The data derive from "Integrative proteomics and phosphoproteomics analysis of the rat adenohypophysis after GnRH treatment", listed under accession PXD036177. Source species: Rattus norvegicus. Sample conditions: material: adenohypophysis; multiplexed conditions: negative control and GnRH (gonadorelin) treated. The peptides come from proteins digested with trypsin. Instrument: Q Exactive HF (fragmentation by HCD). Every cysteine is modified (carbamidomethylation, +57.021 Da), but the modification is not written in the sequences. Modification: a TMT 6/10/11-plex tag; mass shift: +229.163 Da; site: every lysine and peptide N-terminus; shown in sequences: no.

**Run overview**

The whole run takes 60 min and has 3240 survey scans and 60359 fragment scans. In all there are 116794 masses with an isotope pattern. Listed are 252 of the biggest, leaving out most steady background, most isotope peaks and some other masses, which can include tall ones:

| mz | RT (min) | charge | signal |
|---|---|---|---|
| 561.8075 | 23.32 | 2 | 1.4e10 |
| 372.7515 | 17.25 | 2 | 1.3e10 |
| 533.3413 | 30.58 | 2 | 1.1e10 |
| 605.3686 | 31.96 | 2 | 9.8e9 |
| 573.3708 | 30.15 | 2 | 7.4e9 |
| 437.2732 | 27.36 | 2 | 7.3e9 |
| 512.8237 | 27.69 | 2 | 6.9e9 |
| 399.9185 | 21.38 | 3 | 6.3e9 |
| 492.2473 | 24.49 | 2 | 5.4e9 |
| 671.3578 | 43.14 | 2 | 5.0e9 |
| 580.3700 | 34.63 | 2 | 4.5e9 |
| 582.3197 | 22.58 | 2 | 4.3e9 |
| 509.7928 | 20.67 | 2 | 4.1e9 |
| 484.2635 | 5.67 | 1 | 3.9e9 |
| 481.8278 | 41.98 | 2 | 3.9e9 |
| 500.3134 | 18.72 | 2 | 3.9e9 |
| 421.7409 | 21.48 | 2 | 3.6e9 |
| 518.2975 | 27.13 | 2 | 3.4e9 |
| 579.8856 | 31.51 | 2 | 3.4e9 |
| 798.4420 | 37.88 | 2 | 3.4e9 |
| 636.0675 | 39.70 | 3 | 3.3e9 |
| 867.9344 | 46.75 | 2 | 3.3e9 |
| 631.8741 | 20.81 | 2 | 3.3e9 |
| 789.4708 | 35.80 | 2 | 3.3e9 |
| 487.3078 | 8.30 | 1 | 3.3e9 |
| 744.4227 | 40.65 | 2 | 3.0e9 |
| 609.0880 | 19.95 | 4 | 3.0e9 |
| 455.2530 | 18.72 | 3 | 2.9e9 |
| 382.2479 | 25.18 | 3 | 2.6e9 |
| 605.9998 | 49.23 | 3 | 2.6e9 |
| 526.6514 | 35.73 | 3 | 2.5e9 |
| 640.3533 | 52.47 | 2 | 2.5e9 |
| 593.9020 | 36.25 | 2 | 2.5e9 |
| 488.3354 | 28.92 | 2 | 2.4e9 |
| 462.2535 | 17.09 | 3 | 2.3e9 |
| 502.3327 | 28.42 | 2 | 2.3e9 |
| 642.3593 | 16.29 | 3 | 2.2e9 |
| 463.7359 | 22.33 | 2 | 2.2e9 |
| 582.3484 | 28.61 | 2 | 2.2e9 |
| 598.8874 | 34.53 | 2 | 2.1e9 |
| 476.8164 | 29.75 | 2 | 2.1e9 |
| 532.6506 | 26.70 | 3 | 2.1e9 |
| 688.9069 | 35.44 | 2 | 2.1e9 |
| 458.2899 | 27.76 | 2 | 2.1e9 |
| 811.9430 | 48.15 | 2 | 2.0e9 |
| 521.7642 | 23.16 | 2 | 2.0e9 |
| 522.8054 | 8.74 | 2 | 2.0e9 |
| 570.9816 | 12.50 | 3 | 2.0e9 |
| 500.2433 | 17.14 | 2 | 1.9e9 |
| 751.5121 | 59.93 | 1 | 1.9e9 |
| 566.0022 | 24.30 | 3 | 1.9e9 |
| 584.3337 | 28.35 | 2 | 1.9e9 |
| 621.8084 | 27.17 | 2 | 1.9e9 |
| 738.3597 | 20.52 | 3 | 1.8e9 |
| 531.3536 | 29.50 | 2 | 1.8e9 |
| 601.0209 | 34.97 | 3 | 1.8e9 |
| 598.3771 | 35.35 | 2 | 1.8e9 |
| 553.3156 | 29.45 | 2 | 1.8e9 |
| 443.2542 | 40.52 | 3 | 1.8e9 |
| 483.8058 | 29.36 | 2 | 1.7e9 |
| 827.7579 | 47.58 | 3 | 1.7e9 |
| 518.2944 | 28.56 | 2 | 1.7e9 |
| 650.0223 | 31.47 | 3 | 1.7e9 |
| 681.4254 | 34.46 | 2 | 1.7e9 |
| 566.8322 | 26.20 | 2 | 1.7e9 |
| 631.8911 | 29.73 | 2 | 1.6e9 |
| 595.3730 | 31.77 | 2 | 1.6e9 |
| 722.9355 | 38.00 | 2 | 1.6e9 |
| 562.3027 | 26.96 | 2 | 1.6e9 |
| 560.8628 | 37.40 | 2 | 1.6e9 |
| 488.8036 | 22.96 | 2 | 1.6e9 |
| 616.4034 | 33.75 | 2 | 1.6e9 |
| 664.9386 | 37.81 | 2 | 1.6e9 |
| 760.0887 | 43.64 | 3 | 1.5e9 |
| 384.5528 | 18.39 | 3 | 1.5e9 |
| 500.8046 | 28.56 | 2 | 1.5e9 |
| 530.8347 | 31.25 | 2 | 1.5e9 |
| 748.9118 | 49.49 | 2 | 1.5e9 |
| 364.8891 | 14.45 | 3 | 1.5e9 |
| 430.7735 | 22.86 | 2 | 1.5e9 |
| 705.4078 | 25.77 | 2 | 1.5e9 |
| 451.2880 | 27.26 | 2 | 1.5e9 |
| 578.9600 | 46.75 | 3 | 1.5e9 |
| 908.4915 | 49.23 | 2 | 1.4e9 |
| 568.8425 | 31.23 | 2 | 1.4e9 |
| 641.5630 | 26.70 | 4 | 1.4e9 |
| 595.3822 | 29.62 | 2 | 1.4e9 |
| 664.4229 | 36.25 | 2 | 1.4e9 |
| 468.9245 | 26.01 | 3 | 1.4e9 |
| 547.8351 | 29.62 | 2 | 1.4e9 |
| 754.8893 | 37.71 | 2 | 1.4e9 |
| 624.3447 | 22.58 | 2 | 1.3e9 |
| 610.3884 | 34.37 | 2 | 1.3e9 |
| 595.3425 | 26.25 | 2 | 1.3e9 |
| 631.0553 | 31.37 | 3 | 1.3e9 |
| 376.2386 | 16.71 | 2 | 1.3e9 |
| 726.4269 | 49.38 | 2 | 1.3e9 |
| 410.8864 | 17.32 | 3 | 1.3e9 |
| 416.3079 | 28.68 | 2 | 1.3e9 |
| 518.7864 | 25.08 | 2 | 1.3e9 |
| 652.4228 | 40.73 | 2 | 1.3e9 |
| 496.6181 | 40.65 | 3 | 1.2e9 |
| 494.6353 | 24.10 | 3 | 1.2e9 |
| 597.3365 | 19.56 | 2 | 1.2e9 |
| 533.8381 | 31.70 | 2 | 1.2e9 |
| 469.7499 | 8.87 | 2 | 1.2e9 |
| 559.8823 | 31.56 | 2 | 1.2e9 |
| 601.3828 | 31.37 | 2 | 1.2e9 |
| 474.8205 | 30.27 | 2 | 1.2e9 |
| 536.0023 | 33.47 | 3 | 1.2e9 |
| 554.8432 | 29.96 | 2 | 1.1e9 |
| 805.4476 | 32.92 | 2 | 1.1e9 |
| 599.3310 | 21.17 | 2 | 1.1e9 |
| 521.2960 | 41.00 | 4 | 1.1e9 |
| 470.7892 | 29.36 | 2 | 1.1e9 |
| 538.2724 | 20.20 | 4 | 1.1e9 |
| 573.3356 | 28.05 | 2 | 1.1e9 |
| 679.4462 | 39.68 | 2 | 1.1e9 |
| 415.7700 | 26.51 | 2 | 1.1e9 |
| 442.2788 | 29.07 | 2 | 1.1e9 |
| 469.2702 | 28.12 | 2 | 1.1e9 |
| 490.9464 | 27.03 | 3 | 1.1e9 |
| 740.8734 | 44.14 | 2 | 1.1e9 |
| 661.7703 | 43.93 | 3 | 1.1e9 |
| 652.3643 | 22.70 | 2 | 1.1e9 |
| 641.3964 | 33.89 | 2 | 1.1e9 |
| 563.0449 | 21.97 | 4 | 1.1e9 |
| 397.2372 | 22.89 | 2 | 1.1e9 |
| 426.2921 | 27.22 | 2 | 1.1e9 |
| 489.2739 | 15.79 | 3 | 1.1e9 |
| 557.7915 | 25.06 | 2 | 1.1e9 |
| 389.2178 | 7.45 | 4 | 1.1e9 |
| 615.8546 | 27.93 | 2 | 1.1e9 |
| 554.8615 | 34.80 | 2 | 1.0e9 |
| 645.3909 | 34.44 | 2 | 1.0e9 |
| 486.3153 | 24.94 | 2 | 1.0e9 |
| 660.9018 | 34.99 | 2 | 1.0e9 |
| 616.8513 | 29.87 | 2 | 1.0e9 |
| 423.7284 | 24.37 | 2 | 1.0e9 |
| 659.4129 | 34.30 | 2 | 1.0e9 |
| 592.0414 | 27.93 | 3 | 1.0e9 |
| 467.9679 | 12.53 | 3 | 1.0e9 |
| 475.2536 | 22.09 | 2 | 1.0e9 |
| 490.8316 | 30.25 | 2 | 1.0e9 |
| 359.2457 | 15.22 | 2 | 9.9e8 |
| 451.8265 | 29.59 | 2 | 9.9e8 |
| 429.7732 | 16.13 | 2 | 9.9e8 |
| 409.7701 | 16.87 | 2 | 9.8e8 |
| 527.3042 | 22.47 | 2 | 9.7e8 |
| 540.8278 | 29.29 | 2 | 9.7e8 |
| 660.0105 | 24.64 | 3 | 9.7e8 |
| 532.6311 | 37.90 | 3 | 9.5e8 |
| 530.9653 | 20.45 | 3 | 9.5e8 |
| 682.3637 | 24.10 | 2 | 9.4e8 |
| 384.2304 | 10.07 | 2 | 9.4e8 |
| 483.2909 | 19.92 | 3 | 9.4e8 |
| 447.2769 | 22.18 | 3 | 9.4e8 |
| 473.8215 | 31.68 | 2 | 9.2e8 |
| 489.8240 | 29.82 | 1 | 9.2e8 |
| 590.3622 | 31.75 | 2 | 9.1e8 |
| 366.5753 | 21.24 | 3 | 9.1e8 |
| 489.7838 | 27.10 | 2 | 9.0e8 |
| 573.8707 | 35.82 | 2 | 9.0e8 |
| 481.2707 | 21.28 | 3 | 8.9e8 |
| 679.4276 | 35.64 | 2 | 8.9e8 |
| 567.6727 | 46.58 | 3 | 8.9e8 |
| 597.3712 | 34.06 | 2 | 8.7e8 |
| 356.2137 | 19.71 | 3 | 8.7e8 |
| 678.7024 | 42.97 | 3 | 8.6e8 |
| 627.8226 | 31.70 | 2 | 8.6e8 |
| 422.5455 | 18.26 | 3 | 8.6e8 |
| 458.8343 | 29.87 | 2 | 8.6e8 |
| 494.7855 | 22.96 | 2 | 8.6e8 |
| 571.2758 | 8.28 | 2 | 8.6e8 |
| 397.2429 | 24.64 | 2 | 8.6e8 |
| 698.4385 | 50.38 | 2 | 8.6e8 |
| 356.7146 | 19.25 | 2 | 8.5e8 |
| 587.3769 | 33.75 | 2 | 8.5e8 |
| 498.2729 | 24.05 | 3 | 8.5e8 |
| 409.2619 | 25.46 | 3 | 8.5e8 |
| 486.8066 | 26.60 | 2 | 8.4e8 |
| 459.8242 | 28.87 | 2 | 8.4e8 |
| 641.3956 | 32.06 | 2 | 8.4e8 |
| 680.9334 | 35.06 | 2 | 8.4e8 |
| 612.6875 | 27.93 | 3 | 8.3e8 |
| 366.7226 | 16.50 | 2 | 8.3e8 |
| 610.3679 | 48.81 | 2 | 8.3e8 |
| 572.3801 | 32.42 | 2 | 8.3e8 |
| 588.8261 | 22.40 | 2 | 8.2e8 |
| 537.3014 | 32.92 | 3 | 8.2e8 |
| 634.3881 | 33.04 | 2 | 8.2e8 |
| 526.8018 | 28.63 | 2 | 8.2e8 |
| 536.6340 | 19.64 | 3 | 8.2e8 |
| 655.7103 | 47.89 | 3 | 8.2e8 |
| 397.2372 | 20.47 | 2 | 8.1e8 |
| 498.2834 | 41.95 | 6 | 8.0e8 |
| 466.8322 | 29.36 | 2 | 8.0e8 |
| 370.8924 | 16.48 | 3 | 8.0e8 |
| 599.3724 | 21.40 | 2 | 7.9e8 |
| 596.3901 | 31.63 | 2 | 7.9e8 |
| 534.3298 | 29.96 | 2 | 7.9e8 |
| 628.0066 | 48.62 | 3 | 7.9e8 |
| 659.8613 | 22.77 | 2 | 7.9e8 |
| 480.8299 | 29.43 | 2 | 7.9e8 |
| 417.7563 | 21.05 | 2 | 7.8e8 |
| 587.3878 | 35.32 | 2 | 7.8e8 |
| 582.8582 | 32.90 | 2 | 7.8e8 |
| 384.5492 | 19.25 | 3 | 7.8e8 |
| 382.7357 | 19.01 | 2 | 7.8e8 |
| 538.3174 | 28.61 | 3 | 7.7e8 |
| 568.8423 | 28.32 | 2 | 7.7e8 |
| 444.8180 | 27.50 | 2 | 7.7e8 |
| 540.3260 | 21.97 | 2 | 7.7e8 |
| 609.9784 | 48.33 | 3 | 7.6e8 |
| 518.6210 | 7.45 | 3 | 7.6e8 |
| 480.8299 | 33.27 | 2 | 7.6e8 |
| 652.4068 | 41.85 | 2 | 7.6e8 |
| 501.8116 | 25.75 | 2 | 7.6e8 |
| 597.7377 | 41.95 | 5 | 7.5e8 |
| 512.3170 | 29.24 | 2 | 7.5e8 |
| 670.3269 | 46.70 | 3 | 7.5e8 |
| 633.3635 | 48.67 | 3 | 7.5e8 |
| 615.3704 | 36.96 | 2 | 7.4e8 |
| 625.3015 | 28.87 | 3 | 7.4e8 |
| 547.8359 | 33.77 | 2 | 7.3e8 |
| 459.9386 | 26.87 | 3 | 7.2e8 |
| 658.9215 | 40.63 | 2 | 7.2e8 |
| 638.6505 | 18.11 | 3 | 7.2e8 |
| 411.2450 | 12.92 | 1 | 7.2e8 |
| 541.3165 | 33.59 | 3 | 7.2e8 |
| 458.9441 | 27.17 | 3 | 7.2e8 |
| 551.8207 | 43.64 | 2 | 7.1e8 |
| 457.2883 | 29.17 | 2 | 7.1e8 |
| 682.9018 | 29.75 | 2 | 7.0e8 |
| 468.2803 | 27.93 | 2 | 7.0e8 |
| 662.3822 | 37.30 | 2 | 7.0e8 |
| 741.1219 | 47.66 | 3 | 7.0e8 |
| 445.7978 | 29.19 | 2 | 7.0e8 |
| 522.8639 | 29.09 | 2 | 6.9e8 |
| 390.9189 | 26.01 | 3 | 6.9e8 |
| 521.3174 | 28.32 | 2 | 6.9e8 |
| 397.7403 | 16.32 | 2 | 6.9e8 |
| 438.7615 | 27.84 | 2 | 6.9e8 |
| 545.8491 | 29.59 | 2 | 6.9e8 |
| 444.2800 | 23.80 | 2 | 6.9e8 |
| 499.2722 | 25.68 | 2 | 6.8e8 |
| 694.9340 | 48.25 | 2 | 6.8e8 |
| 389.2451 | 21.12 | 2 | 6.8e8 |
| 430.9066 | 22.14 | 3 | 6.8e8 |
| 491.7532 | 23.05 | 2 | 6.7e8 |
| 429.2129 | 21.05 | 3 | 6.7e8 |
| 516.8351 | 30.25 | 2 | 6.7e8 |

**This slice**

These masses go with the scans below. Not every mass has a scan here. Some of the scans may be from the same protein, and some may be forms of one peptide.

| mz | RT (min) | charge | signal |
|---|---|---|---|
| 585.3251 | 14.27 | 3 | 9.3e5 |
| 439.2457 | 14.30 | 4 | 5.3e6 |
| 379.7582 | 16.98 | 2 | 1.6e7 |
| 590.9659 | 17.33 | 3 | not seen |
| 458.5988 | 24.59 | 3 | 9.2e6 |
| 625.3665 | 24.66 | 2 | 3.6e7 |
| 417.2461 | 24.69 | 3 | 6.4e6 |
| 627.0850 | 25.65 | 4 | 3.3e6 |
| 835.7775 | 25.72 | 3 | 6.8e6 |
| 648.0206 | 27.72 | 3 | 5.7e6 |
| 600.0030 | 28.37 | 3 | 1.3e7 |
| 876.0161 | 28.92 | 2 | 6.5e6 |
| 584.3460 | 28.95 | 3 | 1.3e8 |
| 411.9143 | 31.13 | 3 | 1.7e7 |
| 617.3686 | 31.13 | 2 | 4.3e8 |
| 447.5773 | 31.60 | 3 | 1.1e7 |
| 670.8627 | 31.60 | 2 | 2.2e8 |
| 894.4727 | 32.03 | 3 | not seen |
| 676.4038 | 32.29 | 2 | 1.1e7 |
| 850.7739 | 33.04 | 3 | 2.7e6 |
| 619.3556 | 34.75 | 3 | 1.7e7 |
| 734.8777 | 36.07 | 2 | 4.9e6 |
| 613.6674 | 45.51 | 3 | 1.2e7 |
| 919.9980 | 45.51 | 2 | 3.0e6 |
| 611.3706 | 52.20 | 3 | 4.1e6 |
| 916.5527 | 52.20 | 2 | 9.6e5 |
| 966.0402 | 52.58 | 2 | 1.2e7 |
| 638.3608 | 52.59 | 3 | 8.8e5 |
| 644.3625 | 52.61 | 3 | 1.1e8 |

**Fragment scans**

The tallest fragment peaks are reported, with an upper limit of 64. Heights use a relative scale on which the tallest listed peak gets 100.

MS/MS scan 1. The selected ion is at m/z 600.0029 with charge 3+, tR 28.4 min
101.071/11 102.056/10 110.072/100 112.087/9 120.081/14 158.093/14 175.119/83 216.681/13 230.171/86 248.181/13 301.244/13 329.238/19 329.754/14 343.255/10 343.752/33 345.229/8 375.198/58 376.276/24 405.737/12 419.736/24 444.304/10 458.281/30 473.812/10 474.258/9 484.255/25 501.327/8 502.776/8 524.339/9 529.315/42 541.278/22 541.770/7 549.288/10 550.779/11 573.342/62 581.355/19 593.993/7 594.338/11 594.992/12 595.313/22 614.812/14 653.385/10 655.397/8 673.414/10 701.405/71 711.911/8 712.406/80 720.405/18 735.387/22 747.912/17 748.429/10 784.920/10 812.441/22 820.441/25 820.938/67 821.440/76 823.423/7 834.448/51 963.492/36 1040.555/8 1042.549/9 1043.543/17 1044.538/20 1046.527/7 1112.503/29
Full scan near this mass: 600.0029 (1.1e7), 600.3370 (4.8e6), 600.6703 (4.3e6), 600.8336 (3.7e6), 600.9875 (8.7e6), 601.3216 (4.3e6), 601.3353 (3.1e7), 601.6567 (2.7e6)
Interpreted peaks: {"175.119": "y1 +R", "375.198": "y3 +AE", "1112.503": "y9", "735.387": "y10²⁺ +K", "329.238": "b1 +V", "343.752": "b2²⁺ +K", "473.812": "b4²⁺ +PY", "524.339": "b5²⁺ +T", "581.355": "b6²⁺ +N", "712.406": "b8²⁺ +FD", "747.912": "b9²⁺ +A", "812.441": "b10²⁺ +E", "158.093": "y1-NH3", "301.244": "a1", "593.993": "parent-H2O³⁺", "102.056": "immonium E", "112.087": "immonium R-NH3", "120.081": "immonium F", "230.171": "tag ion"}
Rank 1: VKPYTNFDAER
Match probability: 0.99
From: Annexin A2 (Anxa2, Q07936)

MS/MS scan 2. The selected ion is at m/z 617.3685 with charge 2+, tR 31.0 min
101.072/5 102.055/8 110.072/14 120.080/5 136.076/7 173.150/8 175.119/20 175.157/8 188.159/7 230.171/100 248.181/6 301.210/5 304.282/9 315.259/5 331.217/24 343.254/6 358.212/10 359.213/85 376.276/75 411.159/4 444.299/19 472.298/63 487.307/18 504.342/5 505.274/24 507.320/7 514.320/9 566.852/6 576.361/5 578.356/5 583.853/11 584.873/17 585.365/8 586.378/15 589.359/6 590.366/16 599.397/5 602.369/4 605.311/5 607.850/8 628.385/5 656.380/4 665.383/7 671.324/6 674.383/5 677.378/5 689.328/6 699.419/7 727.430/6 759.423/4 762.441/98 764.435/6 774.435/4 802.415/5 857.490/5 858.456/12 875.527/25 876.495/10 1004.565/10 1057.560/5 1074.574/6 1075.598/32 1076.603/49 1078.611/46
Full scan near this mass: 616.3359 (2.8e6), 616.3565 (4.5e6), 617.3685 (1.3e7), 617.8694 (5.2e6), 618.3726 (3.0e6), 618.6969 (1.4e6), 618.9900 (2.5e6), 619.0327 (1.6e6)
Interpreted peaks: {"376.276": "y1 +K", "507.320": "y2 +M", "578.356": "y3 +A", "665.383": "y4 +S", "762.441": "y5 +P", "875.527": "y6 +L", "359.213": "b1 +E", "472.298": "b2 +L", "656.380": "b4 +PS", "727.430": "b5 +A", "858.456": "b6 +M", "331.217": "a1", "444.299": "a2", "628.385": "a4", "102.055": "immonium E", "230.171": "tag ion"}
Rank 1: ELPSAMK
Match probability: 0.99
From: Annexin A2 (Anxa2, Q07936)

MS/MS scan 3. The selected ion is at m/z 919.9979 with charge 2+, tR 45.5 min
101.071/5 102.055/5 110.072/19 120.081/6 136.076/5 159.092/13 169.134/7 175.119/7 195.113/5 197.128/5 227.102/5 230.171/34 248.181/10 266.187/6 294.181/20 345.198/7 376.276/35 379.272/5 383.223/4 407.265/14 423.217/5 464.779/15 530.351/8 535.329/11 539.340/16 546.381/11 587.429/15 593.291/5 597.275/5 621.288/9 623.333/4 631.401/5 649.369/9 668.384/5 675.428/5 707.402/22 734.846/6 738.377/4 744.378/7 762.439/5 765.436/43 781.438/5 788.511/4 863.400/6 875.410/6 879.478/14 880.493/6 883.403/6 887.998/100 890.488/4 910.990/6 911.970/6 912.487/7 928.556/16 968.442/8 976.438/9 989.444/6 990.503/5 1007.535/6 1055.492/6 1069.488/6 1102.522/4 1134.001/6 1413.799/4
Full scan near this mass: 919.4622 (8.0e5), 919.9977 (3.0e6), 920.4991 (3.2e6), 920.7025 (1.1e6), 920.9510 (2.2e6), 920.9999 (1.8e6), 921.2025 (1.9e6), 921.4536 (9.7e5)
Interpreted peaks: {"376.276": "y1 +K", "546.381": "y3 +GL", "675.428": "y4 +E", "788.511": "y5 +L", "345.198": "b1 +D", "887.998": "parent-CH4SO²⁺", "910.990": "parent-H2O²⁺", "102.055": "immonium E", "230.171": "tag ion"}
Rank 1: DSTM[Oxidation]EEILEGLK
Match probability: 0.90
From: a variant or close relative of Serine protease inhibitor A3K (Serpina3k, P05545)

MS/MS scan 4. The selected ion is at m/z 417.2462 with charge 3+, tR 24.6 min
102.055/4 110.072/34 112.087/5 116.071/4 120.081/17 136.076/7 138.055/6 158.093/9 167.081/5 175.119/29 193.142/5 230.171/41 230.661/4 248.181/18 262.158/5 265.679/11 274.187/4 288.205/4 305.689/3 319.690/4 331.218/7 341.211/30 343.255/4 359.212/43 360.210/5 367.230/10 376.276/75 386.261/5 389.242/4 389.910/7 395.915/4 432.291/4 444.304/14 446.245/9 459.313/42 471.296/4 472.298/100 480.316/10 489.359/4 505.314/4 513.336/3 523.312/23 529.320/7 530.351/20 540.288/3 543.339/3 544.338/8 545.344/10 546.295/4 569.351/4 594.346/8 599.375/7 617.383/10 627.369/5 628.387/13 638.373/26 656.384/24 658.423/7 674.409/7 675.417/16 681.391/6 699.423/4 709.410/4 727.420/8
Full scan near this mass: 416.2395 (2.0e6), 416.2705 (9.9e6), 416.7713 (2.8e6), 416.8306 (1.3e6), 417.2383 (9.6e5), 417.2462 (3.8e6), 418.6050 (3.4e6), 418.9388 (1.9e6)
Relative to scan 2, the neutral mass is about 15.99 Da heavier. Shared peaks include scan 2's b1, b2, b4, b5 and y1. Moved by the same mass: that scan's y2 to 523.312, y3 to 594.346.
Interpreted peaks: {"376.276": "y1 +K", "523.312": "y2 +M[Oxidation]", "262.158": "y2²⁺", "594.346": "y3 +A", "359.212": "b1 +E", "472.298": "b2 +L", "569.351": "b3 +P", "656.384": "b4 +S", "727.420": "b5 +A", "459.313": "y2-CH4SO", "530.351": "y3-CH4SO", "617.383": "y4-CH4SO", "638.373": "b4-H2O", "709.410": "b5-H2O", "331.218": "a1", "444.304": "a2", "628.387": "a4", "699.423": "a5", "395.915": "parent-CH4SO³⁺", "102.055": "immonium E", "230.171": "tag ion"}
Rank 1: ELPSAM[Oxidation]K
Match probability: 0.99
From: Annexin A2 (Anxa2, Q07936)

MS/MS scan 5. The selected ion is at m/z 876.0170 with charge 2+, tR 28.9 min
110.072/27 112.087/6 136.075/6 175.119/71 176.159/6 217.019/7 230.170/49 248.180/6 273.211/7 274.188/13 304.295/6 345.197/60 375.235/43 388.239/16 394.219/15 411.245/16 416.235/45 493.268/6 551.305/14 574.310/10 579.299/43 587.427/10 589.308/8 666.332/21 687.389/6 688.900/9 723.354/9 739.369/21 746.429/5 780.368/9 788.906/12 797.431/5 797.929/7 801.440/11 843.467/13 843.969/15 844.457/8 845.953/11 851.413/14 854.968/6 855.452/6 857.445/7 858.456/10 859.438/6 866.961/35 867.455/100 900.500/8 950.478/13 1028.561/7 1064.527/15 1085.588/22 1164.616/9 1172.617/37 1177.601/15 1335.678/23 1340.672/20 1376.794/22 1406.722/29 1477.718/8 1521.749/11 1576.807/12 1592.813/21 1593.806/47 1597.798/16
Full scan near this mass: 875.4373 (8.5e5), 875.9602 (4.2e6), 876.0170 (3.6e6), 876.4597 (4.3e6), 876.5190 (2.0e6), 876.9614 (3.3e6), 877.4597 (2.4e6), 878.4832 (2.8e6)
Interpreted peaks: {"175.119": "y1 +R", "375.235": "y3 +LS", "587.427": "b1 +K", "1376.794": "b8", "688.900": "b8²⁺", "112.087": "immonium R-NH3", "230.170": "tag ion"}
Rank 1: KIFSQQADLSR
Match probability: 0.90
From: Serine protease inhibitor A3K (Serpina3k, P05545)
Likely co-fragmented peptide: DAYSGGAVNLYHVR (2+, m/z 875.96): y2 274.188, y3 411.245, b2 416.235, y4 574.310, b3 579.299, b4 666.332, y5 687.389, b5 723.354, b6 780.368, y6 801.440, b7 851.413, y7 900.500, b8 950.478, y9 1028.561, b9 1064.527, y10 1085.588, y11 1172.617, b10 1177.601, y12 1335.678, b11 1340.672, y13 1406.722, b12 1477.718

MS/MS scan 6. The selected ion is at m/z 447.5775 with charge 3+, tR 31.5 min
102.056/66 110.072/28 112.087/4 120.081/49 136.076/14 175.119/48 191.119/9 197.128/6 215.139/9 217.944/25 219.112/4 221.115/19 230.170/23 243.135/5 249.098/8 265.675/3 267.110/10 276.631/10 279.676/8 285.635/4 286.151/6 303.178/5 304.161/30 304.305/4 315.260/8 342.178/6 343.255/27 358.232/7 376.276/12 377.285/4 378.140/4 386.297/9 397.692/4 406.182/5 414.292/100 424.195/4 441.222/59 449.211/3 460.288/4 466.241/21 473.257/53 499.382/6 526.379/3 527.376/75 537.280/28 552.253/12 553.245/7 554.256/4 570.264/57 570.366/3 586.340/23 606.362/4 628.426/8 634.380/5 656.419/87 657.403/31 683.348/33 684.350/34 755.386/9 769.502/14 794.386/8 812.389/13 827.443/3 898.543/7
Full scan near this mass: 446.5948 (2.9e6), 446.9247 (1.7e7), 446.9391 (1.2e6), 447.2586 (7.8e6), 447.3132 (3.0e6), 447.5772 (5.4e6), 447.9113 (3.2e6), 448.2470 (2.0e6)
Interpreted peaks: {"175.119": "y1 +R", "303.178": "y2 +Q", "466.241": "y3 +Y", "537.280": "y4 +A", "684.350": "y5 +F", "755.386": "y6 +A", "358.232": "b1 +Q", "473.257": "b2 +D", "586.340": "b3 +I", "286.151": "y2-NH3", "449.211": "y3-NH3", "112.087": "immonium R-NH3", "120.081": "immonium F", "136.076": "immonium Y", "230.170": "tag ion"}
Rank 1: QDIAFAYQR
Match probability: 0.99
From: Annexin A2 (Anxa2, Q07936)
Likely co-fragmented peptide: LALELEHER (3+, m/z 446.92): y2 304.161, b2 414.292, y3 441.222, b3 527.376, y4 570.264, b4 656.419, y5 683.348, b5 769.502, y6 812.389, b6 898.543

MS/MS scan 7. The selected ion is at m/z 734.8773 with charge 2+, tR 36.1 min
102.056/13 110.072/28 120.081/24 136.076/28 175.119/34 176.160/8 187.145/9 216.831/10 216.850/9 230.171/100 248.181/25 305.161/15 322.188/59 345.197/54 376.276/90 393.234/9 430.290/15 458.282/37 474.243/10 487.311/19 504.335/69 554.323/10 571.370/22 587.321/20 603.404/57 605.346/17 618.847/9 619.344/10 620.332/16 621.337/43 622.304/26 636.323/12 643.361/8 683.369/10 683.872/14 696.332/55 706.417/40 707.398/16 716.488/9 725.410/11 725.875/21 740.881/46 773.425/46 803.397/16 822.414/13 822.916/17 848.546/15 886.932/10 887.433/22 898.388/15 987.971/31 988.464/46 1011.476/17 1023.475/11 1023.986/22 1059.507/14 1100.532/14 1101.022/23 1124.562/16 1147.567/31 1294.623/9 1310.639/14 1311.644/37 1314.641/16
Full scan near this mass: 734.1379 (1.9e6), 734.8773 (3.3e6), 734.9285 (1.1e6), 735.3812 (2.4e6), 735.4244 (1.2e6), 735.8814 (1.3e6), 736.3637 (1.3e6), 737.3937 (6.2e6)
Interpreted peaks: {"175.119": "y1 +R", "322.188": "y2 +F", "696.332": "y6", "898.388": "y8 +SD", "1011.476": "y9 +I", "1124.562": "y10 +I", "345.197": "b1 +D", "458.282": "b2 +I", "571.370": "b3 +I", "773.425": "b5 +SD", "1147.567": "b9", "305.161": "y2-NH3", "430.290": "a2", "725.875": "parent-H2O²⁺", "102.056": "immonium E", "120.081": "immonium F", "230.171": "tag ion"}
Rank 1: DIISDTSGEFR
Match probability: 0.99
From: Annexin A2 (Anxa2, Q07936)

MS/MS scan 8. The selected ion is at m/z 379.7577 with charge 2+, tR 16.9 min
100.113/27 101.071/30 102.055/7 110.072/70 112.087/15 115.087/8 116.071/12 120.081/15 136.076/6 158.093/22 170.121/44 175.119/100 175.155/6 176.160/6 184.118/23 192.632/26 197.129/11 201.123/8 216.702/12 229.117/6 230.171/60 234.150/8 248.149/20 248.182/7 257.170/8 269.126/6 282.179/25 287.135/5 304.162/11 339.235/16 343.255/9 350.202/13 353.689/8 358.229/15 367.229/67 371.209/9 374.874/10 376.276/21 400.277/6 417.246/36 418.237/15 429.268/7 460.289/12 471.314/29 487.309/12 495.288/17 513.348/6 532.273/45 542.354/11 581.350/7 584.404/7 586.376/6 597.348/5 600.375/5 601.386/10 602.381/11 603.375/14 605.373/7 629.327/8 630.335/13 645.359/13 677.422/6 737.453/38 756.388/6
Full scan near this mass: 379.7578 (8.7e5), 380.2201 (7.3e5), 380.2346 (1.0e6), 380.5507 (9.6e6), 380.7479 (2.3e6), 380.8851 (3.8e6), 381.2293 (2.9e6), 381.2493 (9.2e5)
Interpreted peaks: -
Rank 1: unassigned

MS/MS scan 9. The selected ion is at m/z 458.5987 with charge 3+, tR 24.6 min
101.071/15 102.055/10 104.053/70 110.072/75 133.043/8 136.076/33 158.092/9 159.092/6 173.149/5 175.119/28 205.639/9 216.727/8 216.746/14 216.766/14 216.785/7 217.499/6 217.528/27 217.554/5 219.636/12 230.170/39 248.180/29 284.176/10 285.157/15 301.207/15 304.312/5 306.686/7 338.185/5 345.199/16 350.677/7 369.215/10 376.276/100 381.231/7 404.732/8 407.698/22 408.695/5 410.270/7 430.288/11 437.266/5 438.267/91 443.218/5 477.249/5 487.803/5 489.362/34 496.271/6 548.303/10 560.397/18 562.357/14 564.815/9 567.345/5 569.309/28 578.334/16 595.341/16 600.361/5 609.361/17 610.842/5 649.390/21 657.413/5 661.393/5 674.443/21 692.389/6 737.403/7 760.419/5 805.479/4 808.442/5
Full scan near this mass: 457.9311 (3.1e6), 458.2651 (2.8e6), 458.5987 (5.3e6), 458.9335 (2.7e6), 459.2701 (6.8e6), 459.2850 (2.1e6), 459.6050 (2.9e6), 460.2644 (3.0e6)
Interpreted peaks: {"376.276": "y1 +K", "489.362": "y2 +I", "560.397": "y3 +A", "674.443": "y4 +N", "805.479": "y5 +M", "301.207": "b1 +A", "438.267": "b2 +H", "219.636": "b2²⁺", "569.309": "b3 +M", "285.157": "b3²⁺", "350.677": "b4²⁺ +M", "407.698": "b5²⁺ +N", "443.218": "b6²⁺ +A", "657.413": "y4-NH3", "410.270": "a2", "104.053": "immonium M", "110.072": "immonium H", "230.170": "tag ion"}
Rank 1: AHMMNAIK
Match probability: 0.99
From: EBNA1 binding protein 2 (Ebna1bp2, M0RDZ0)

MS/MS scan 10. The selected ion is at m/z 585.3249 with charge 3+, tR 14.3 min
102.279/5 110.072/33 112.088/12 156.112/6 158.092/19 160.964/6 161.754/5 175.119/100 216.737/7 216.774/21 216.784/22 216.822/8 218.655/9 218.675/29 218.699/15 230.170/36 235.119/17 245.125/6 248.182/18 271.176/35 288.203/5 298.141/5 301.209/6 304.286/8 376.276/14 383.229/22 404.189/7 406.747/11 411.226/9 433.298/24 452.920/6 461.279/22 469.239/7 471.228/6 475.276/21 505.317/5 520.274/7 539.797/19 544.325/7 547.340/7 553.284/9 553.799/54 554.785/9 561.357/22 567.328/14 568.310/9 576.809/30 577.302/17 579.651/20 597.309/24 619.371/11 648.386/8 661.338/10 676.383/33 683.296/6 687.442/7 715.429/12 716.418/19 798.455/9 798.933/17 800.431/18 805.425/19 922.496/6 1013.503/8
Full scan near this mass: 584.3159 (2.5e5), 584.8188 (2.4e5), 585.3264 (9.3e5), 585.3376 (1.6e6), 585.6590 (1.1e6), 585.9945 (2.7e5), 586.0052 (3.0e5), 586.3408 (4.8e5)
Interpreted peaks: {"376.276": "y1 +K", "433.298": "y2 +G", "561.357": "y3 +Q", "676.383": "y4 +D", "805.425": "y5 +E", "520.274": "y7²⁺ +PH", "576.809": "y8²⁺ +L", "715.429": "b4", "406.747": "b5²⁺ +P", "475.276": "b6²⁺ +H", "539.797": "b7²⁺ +E", "597.309": "b8²⁺ +D", "661.338": "b9²⁺ +Q", "544.325": "y3-NH3", "579.651": "parent-NH3³⁺", "110.072": "immonium H", "112.088": "immonium R-NH3", "230.170": "tag ion"}
Rank 1: RDTLPHEDQGK
Match probability: 0.99
From: Serine protease inhibitor A3K (Serpina3k, P05545)

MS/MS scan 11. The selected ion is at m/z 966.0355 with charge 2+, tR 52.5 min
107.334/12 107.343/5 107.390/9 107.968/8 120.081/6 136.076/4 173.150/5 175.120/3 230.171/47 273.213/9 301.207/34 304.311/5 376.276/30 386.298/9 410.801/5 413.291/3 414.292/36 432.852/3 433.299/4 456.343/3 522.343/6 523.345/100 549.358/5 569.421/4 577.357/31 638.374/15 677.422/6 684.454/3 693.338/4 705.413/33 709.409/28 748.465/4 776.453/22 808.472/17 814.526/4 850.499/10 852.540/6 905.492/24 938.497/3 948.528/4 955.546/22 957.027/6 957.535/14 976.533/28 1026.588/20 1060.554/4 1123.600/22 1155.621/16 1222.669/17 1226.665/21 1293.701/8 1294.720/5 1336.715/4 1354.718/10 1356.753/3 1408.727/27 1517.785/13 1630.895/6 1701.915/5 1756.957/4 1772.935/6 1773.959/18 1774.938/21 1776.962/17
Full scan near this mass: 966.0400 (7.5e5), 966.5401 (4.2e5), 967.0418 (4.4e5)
Interpreted peaks: {"376.276": "y1 +K", "523.345": "y2 +F", "638.374": "y3 +D", "709.409": "y4 +A", "808.472": "y5 +V", "955.546": "y6 +F", "1026.588": "y7 +A", "1155.621": "y8 +E", "1226.665": "y9 +A", "1354.718": "y10 +Q", "1517.785": "y11 +Y", "1630.895": "y12 +L", "301.207": "b1 +A", "414.292": "b2 +L", "577.357": "b3 +Y", "705.413": "b4 +Q", "776.453": "b5 +A", "905.492": "b6 +E", "976.533": "b7 +A", "1123.600": "b8 +F", "1222.669": "b9 +V", "1293.701": "b10 +A", "1408.727": "b11 +D", "1336.715": "y10-H2O", "273.213": "a1", "386.298": "a2", "549.358": "a3", "677.422": "a4", "957.027": "parent-H2O²⁺", "957.535": "parent-NH3²⁺", "120.081": "immonium F", "136.076": "immonium Y", "230.171": "tag ion"}
Rank 1: ALYQAEAFVADFK
Match probability: 0.99
From: Serine protease inhibitor A3K (Serpina3k, P05545)

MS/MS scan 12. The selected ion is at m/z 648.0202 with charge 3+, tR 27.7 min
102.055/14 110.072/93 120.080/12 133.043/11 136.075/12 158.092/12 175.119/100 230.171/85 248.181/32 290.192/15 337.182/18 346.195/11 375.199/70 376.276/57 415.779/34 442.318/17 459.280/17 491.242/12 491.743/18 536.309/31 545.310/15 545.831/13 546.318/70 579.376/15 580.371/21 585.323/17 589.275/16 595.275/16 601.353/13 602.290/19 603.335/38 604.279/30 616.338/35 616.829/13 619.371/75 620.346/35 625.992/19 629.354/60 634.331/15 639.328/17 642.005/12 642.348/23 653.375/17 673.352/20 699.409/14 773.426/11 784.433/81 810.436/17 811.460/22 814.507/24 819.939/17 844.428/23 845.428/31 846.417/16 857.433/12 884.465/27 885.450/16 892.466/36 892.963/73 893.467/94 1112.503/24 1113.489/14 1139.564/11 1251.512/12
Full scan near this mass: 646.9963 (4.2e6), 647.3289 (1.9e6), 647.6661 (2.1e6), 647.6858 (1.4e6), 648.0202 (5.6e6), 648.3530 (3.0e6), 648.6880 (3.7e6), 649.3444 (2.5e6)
Against scan 1, the neutral mass is about 144.05 Da heavier. The peaks in common include that scan's y1, y3 and y9. Moved by the same mass, divided by the ion's charge: scan 1's b2²⁺ to 415.779 (b4²⁺ here), b4²⁺ to 545.831 (b6²⁺ here), b6²⁺ to 653.375 (b8²⁺ here), b8²⁺ to 784.433 (b10²⁺ here), b9²⁺ to 819.939 (b11²⁺ here).
Interpreted peaks: {"175.119": "y1 +R", "375.199": "y3 +AE", "1112.503": "y9", "415.779": "b4²⁺", "545.831": "b6²⁺ +PY", "653.375": "b8²⁺ +TN", "784.433": "b10²⁺ +FD", "819.939": "b11²⁺ +A", "884.465": "b12²⁺ +E", "158.092": "y1-NH3", "642.005": "parent-H2O³⁺", "642.348": "parent-NH3³⁺", "102.055": "immonium E", "120.080": "immonium F", "136.075": "immonium Y", "230.171": "tag ion"}
Rank 1: GSVKPYTNFDAER
Match probability: 0.95
From: Annexin A2 (Anxa2, Q07936)

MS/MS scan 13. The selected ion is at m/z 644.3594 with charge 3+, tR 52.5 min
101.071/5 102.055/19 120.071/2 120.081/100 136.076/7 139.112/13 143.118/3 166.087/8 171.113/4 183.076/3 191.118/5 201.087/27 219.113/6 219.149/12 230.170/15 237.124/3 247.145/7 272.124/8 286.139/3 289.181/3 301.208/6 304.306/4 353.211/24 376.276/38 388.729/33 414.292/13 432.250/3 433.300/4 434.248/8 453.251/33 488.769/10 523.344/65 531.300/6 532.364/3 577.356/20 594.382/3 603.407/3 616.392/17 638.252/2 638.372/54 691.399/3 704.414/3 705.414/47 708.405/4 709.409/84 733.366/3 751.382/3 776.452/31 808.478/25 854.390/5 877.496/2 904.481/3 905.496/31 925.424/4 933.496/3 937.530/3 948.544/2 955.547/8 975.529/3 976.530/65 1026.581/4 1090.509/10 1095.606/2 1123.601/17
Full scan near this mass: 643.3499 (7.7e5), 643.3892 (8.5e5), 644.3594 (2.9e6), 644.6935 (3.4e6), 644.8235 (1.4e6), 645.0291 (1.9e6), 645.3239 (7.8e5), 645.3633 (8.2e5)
Same neutral mass as scan 11, in a different charge state and at about the same time. The peaks in common include that scan's b8, y1, y2, y3, y4, y5, y6 and y7.
Interpreted peaks: {"376.276": "y1 +K", "523.344": "y2 +F", "638.372": "y3 +D", "709.409": "y4 +A", "808.478": "y5 +V", "955.547": "y6 +F", "1026.581": "y7 +A", "301.208": "b1 +A", "414.292": "b2 +L", "577.356": "b3 +Y", "705.414": "b4 +Q", "776.452": "b5 +A", "905.496": "b6 +E", "976.530": "b7 +A", "1123.601": "b8 +F", "691.399": "y4-H2O", "937.530": "y6-H2O", "877.496": "a6", "1095.606": "a8", "143.118": "int(VA-CO)", "171.113": "int(VA)", "183.076": "int(AE-H2O)", "191.118": "int(AF-CO)", "201.087": "int(AE)", "219.113": "int(AF)", "219.149": "int(FV-CO)", "247.145": "int(FV)", "272.124": "int(AEA)", "286.139": "int(VAD)", "101.071": "immonium Q", "102.055": "immonium E", "120.081": "immonium F", "136.076": "immonium Y", "230.170": "tag ion"}
Rank 1: ALYQAEAFVADFK
Match probability: 0.99
From: Serine protease inhibitor A3K (Serpina3k, P05545)

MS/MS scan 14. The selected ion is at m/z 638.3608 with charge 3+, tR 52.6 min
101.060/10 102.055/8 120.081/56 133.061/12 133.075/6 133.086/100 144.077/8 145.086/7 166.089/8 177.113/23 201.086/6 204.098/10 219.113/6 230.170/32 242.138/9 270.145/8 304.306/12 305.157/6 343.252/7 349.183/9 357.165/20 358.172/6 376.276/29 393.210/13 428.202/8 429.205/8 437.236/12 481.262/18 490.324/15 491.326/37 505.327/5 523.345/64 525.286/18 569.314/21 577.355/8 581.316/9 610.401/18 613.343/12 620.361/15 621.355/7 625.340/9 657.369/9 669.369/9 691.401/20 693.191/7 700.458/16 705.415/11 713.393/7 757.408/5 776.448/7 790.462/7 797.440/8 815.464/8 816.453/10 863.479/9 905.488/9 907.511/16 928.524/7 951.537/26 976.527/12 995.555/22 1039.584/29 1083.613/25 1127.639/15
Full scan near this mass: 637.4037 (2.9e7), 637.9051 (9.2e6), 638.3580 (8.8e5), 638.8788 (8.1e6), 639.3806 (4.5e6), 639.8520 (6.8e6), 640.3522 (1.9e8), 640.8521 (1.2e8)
Against scan 13, the neutral mass is about 18.00 Da lighter. Shared peaks include that scan's b3, b4, b5, b6, b7, y1 and y2. Shifted by that mass: that scan's y3 to 620.361, y4 to 691.401.
Interpreted peaks: {"376.276": "y1 +K", "523.345": "y2 +F", "620.361": "y3 +D[Dehydrated]", "691.401": "y4 +A", "790.462": "y5 +V", "569.314": "y8²⁺ +EAF", "577.355": "b3 +ALY", "705.415": "b4 +Q", "776.448": "b5 +A", "905.488": "b6 +E", "976.527": "b7 +A", "102.055": "immonium E", "120.081": "immonium F", "230.170": "tag ion"}
Rank 1: ALYQAEAFVAD[Dehydrated]FK
Match probability: 0.90
From: Serine protease inhibitor A3K (Serpina3k, P05545)

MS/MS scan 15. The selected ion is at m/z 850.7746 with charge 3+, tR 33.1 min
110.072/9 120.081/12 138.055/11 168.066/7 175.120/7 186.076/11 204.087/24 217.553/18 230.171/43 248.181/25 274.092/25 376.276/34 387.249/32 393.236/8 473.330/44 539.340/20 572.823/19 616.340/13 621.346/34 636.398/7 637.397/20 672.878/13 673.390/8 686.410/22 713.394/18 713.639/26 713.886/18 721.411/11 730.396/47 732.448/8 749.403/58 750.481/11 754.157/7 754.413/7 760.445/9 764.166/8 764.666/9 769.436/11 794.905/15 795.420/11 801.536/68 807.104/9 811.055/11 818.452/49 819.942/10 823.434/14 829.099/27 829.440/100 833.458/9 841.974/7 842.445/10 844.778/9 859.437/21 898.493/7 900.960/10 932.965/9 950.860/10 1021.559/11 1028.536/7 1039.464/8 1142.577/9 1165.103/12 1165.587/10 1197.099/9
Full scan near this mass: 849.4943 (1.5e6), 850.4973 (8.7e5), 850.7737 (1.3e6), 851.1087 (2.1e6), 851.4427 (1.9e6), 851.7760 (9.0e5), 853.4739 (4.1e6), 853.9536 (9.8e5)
Interpreted peaks: {"376.276": "y1 +K", "539.340": "y2 +Y", "686.410": "y3 +F", "387.249": "b3²⁺ +AKD", "572.823": "b6²⁺ +QNE", "616.340": "b7²⁺ +S", "672.878": "b8²⁺ +L", "730.396": "b9²⁺ +D", "794.905": "b10²⁺ +E", "859.437": "b11²⁺ +E", "932.965": "b12²⁺ +M[Oxidation]", "898.493": "y5-CH4SO", "829.440": "parent-CH4SO³⁺", "844.778": "parent-H2O³⁺", "120.081": "immonium F", "230.171": "tag ion"}
Rank 1: AKDQNESLDEEM[Oxidation]FYK
Match probability: 0.99
From: FERM domain containing kindlin 2 (Fermt2, A0A8I6G699)

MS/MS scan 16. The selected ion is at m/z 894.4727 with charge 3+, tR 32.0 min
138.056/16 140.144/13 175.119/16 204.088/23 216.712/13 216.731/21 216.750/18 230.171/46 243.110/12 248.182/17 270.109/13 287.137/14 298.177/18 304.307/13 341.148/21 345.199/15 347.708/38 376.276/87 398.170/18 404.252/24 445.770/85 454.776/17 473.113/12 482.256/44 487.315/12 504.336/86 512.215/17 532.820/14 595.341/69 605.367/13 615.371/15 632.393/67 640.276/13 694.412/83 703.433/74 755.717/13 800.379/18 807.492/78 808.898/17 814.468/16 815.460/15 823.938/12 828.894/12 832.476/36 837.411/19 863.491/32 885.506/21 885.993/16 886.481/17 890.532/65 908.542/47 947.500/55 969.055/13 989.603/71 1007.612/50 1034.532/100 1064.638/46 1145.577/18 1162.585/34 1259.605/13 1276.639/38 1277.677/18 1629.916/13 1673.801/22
Interpreted peaks: {"376.276": "y1 +K", "504.336": "y2 +Q", "632.393": "y3 +Q", "703.433": "y4 +A", "832.476": "y5 +E", "947.500": "y6 +D", "1034.532": "y7 +S", "1162.585": "y8 +Q", "1276.639": "y9 +N", "808.898": "y12²⁺ +PDQ", "1673.801": "y13 +G", "837.411": "y13²⁺", "345.199": "b1 +D", "482.256": "b2 +H", "595.341": "b3 +I", "298.177": "b3²⁺", "694.412": "b4 +V", "347.708": "b4²⁺", "807.492": "b5 +L", "404.252": "b5²⁺", "908.542": "b6 +T", "454.776": "b6²⁺", "1007.612": "b7 +V", "1064.638": "b8 +G", "532.820": "b8²⁺", "823.938": "b13²⁺", "487.315": "y2-NH3", "615.371": "y3-NH3", "814.468": "y5-H2O", "815.460": "y5-NH3", "1145.577": "y8-NH3", "1259.605": "y9-NH3", "800.379": "y12-NH3²⁺", "828.894": "y13-NH3²⁺", "890.532": "b6-H2O", "445.770": "b6-H2O²⁺", "989.603": "b7-H2O", "243.110": "int(QN)", "270.109": "int(GPD)", "341.148": "int(PDQ)", "398.170": "int(GPDQ)", "230.171": "tag ion"}
Rank 1: DHIVLTVGPDQNQSDEAQQK as its M+1 isotope
Match probability: 0.99
From: Ribosomal oxygenase 2 (Riox2, Q8CFC1)

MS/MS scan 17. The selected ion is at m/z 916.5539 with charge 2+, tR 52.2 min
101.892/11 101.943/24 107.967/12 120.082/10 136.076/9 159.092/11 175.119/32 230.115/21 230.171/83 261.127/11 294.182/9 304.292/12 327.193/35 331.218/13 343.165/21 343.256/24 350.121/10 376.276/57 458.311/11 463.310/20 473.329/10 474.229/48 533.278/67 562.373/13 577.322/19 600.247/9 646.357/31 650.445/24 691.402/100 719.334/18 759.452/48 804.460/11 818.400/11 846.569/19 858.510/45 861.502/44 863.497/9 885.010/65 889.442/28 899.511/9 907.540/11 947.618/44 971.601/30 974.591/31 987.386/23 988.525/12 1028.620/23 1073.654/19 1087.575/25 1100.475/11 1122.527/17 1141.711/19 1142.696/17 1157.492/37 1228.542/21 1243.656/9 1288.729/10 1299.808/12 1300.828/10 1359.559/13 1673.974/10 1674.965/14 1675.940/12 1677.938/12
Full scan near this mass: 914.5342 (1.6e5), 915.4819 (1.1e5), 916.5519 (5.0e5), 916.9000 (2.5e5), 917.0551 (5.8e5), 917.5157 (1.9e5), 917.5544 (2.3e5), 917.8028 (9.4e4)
Interpreted peaks: {"376.276": "y1 +K", "691.402": "y3 +PW[Dioxidation]", "861.502": "y5 +GL", "974.591": "y6 +L", "1073.654": "y7 +V", "1299.808": "y9 +LI", "331.218": "b1 +T", "533.278": "b3 +SD", "646.357": "b4 +L", "759.452": "b5 +I", "858.510": "b6 +V", "971.601": "b7 +L", "1028.620": "b8 +G", "1141.711": "b9 +L", "577.322": "y2-NH3", "907.540": "parent-H2O²⁺", "159.092": "immonium W", "230.171": "tag ion"}
Rank 1: TSDLIVLGLPW[Dioxidation]K
Match probability: 0.90
From: TAR DNA-binding protein 43 (Tardbp, A0A8I6GLU8)

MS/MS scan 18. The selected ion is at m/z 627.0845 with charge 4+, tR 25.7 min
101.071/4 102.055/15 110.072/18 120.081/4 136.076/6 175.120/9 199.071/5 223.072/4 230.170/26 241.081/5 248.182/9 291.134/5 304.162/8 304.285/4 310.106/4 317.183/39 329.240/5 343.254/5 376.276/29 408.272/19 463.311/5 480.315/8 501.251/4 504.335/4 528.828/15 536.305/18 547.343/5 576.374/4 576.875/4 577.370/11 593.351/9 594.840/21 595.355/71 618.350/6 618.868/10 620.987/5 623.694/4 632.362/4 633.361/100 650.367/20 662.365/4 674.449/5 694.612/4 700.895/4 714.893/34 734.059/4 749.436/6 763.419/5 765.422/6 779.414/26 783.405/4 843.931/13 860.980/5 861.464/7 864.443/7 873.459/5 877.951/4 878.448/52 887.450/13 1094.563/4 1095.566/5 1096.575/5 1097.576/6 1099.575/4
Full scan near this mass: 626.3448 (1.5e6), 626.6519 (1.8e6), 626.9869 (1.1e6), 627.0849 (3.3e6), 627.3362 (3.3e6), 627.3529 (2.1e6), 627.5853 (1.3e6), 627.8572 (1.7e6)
Interpreted peaks: {"376.276": "y1 +K", "536.305": "y2 +C", "633.361": "y3 +P", "317.183": "y3²⁺", "329.240": "b1 +V", "528.828": "b6²⁺", "593.351": "b7²⁺ +E", "650.367": "b8²⁺ +N", "714.893": "b9²⁺ +E", "779.414": "b10²⁺ +E", "843.931": "b11²⁺ +E", "887.450": "b12²⁺ +S", "878.448": "b12-H2O²⁺", "102.055": "immonium E", "230.170": "tag ion"}
Rank 1: VKPTGDENEEESVPCK
Match probability: 0.99
From: Ribosomal oxygenase 2 (Riox2, Q8CFC1)

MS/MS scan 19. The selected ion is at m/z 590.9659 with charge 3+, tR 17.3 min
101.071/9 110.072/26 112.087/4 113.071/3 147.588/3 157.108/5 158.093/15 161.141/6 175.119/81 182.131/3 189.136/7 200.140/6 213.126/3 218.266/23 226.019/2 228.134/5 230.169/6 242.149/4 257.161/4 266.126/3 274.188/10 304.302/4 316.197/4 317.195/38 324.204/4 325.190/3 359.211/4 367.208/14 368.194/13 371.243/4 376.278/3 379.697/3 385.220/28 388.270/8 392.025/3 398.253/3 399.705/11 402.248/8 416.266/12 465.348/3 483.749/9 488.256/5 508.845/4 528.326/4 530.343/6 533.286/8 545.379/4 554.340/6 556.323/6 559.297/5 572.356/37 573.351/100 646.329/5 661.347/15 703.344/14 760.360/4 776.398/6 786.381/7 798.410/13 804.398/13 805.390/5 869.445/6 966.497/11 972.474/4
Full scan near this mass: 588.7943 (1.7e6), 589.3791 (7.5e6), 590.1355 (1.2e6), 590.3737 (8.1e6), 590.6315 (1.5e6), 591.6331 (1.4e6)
Interpreted peaks: {"175.119": "y1 +R", "402.248": "y3 +NL", "533.286": "y4 +M", "661.347": "y5 +Q", "798.410": "y6 +H", "399.705": "y6²⁺", "869.445": "y7 +A", "966.497": "y8 +P", "483.749": "y8²⁺", "359.211": "b1 +E", "488.256": "b2 +E", "559.297": "b3 +A", "646.329": "b4 +S", "703.344": "b5 +G", "804.398": "b6 +T", "972.474": "b8 +PA", "157.108": "y1-H2O", "158.093": "y1-NH3", "385.220": "y3-NH3", "786.381": "b6-H2O", "776.398": "a6", "200.140": "int(NL-CO)", "228.134": "int(NL)", "266.126": "int(HQ)", "101.071": "immonium Q", "110.072": "immonium H", "112.087": "immonium R-NH3", "230.169": "tag ion"}
Rank 1: EEASGTPAHQMNLR as its M+1 isotope
Match probability: 0.99
From: FERM domain containing kindlin 2 (Fermt2, A0A8I6G699)

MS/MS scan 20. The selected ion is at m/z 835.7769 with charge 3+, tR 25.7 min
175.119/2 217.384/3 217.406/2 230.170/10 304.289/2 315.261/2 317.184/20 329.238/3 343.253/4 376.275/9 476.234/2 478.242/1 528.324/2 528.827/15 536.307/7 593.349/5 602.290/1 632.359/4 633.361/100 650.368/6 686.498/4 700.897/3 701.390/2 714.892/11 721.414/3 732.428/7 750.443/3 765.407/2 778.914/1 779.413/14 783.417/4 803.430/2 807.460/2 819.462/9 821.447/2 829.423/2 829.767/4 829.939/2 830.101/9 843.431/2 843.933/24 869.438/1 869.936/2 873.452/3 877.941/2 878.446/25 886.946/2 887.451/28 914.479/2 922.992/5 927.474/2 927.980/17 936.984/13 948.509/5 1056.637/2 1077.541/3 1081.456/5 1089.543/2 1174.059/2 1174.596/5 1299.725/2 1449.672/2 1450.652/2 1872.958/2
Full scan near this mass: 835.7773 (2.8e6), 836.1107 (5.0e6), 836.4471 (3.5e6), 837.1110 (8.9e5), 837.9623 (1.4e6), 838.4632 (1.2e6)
The same neutral mass as scan 18, at another charge and at about the same time. The peaks in common include that scan's b9²⁺, b10²⁺, b11²⁺, b12²⁺, y1, y2, y3 and y3²⁺.
Interpreted peaks: {"376.275": "y1 +K", "536.307": "y2 +C", "633.361": "y3 +P", "317.184": "y3²⁺", "732.428": "y4 +V", "819.462": "y5 +S", "948.509": "y6 +E", "1077.541": "y7 +E", "1449.672": "y10 +ENE", "329.238": "b1 +V", "686.498": "b2 +K", "1056.637": "b6", "528.827": "b6²⁺", "593.349": "b7²⁺ +E", "1299.725": "b8 +N", "650.368": "b8²⁺", "714.892": "b9²⁺ +E", "779.413": "b10²⁺ +E", "843.933": "b11²⁺ +E", "887.451": "b12²⁺ +S", "1872.958": "b13 +V", "936.984": "b13²⁺", "878.446": "b12-H2O²⁺", "927.980": "b13-H2O²⁺", "829.767": "parent-H2O³⁺", "830.101": "parent-NH3³⁺", "230.170": "tag ion"}
Rank 1: VKPTGDENEEESVPCK
Match probability: 0.99
From: Ribosomal oxygenase 2 (Riox2, Q8CFC1)

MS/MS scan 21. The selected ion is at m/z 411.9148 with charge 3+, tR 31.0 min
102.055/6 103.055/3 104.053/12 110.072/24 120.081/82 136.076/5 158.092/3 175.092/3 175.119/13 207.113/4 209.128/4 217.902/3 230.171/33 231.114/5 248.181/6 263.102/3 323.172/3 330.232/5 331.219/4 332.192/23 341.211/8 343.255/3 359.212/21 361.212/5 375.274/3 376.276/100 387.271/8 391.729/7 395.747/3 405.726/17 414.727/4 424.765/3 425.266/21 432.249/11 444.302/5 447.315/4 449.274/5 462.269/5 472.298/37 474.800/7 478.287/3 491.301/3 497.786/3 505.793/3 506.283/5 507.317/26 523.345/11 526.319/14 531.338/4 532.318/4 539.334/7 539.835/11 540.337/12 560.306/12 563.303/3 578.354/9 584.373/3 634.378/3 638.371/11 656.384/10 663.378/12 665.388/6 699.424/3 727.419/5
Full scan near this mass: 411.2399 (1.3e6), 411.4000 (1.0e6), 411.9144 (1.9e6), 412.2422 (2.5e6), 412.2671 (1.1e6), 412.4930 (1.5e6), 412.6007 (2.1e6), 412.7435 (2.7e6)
The same neutral mass as scan 2, at another charge and at about the same time. Recurring here: scan 2's b1, b2, b4, b5, y1, y2, y3 and y4.
Interpreted peaks: {"376.276": "y1 +K", "507.317": "y2 +M", "578.354": "y3 +A", "665.388": "y4 +S", "359.212": "b1 +E", "472.298": "b2 +L", "656.384": "b4 +PS", "727.419": "b5 +A", "638.371": "b4-H2O", "331.219": "a1", "444.302": "a2", "699.424": "a5", "102.055": "immonium E", "104.053": "immonium M", "230.171": "tag ion"}
Rank 1: ELPSAMK
Match probability: 0.99
From: Annexin A2 (Anxa2, Q07936)

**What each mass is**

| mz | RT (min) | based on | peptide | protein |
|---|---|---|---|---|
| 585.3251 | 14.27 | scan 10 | RDTLPHEDQGK | Serpina3k |
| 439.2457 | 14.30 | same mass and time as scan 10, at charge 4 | RDTLPHEDQGK | Serpina3k |
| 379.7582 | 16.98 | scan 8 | unlabelled | - |
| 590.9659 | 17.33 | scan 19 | EEASGTPAHQMNLR as its M+1 isotope | Fermt2 |
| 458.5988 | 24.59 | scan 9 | AHMMNAIK | Ebna1bp2 |
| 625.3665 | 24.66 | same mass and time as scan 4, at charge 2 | ELPSAM[Oxidation]K | Anxa2 |
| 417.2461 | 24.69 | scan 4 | ELPSAM[Oxidation]K | Anxa2 |
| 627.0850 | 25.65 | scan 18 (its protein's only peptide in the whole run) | VKPTGDENEEESVPCK | Riox2 (rests on one peptide) |
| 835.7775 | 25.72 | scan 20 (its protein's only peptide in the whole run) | VKPTGDENEEESVPCK | Riox2 (rests on one peptide) |
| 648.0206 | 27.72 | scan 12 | GSVKPYTNFDAER | Anxa2 |
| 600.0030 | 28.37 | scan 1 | VKPYTNFDAER | Anxa2 |
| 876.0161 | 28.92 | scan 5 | KIFSQQADLSR | Serpina3k |
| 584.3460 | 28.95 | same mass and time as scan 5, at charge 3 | KIFSQQADLSR | Serpina3k |
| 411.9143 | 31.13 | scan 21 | ELPSAMK | Anxa2 |
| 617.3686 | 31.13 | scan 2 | ELPSAMK | Anxa2 |
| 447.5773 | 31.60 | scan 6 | QDIAFAYQR | Anxa2 |
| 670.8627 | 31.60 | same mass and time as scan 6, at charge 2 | QDIAFAYQR | Anxa2 |
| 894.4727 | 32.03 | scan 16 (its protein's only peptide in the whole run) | DHIVLTVGPDQNQSDEAQQK as its M+1 isotope | Riox2 (rests on one peptide) |
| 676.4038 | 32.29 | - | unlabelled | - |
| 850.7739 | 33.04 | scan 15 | AKDQNESLDEEM[Oxidation]FYK | Fermt2 |
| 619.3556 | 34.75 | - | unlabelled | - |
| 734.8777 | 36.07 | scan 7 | DIISDTSGEFR | Anxa2 |
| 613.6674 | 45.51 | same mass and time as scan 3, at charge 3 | DSTM[Oxidation]EEILEGLK | a variant or close relative of Serpina3k |
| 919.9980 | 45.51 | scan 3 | DSTM[Oxidation]EEILEGLK | a variant or close relative of Serpina3k |
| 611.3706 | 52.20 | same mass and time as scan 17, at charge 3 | TSDLIVLGLPW[Dioxidation]K | Tardbp |
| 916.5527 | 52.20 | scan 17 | TSDLIVLGLPW[Dioxidation]K | Tardbp |
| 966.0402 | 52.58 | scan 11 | ALYQAEAFVADFK | Serpina3k |
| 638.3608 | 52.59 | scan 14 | ALYQAEAFVAD[Dehydrated]FK | Serpina3k |
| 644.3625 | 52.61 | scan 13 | ALYQAEAFVADFK | Serpina3k |

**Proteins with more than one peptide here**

- Scans 1, 2, 4, 6, 7, 12 and 21: 5 peptides of Annexin A2 (Anxa2, Q07936). These scans cover residues 25-37, 69-77, 82-88 and 158-168 of its 339 residues.
- Scans 3, 5, 10, 11, 13 and 14: 4 peptides of Serine protease inhibitor A3K (Serpina3k, P05545) or of its close relatives.
- Scans 15 and 19: 2 peptides of FERM domain containing kindlin 2 (Fermt2, A0A8I6G699). These scans cover residues 658-671 and 907-921 of its 927 residues.
- Scans 16, 18 and 20: 2 peptides of Ribosomal oxygenase 2 (Riox2, Q8CFC1). These scans cover residues 5-20 and 370-389 of its 465 residues.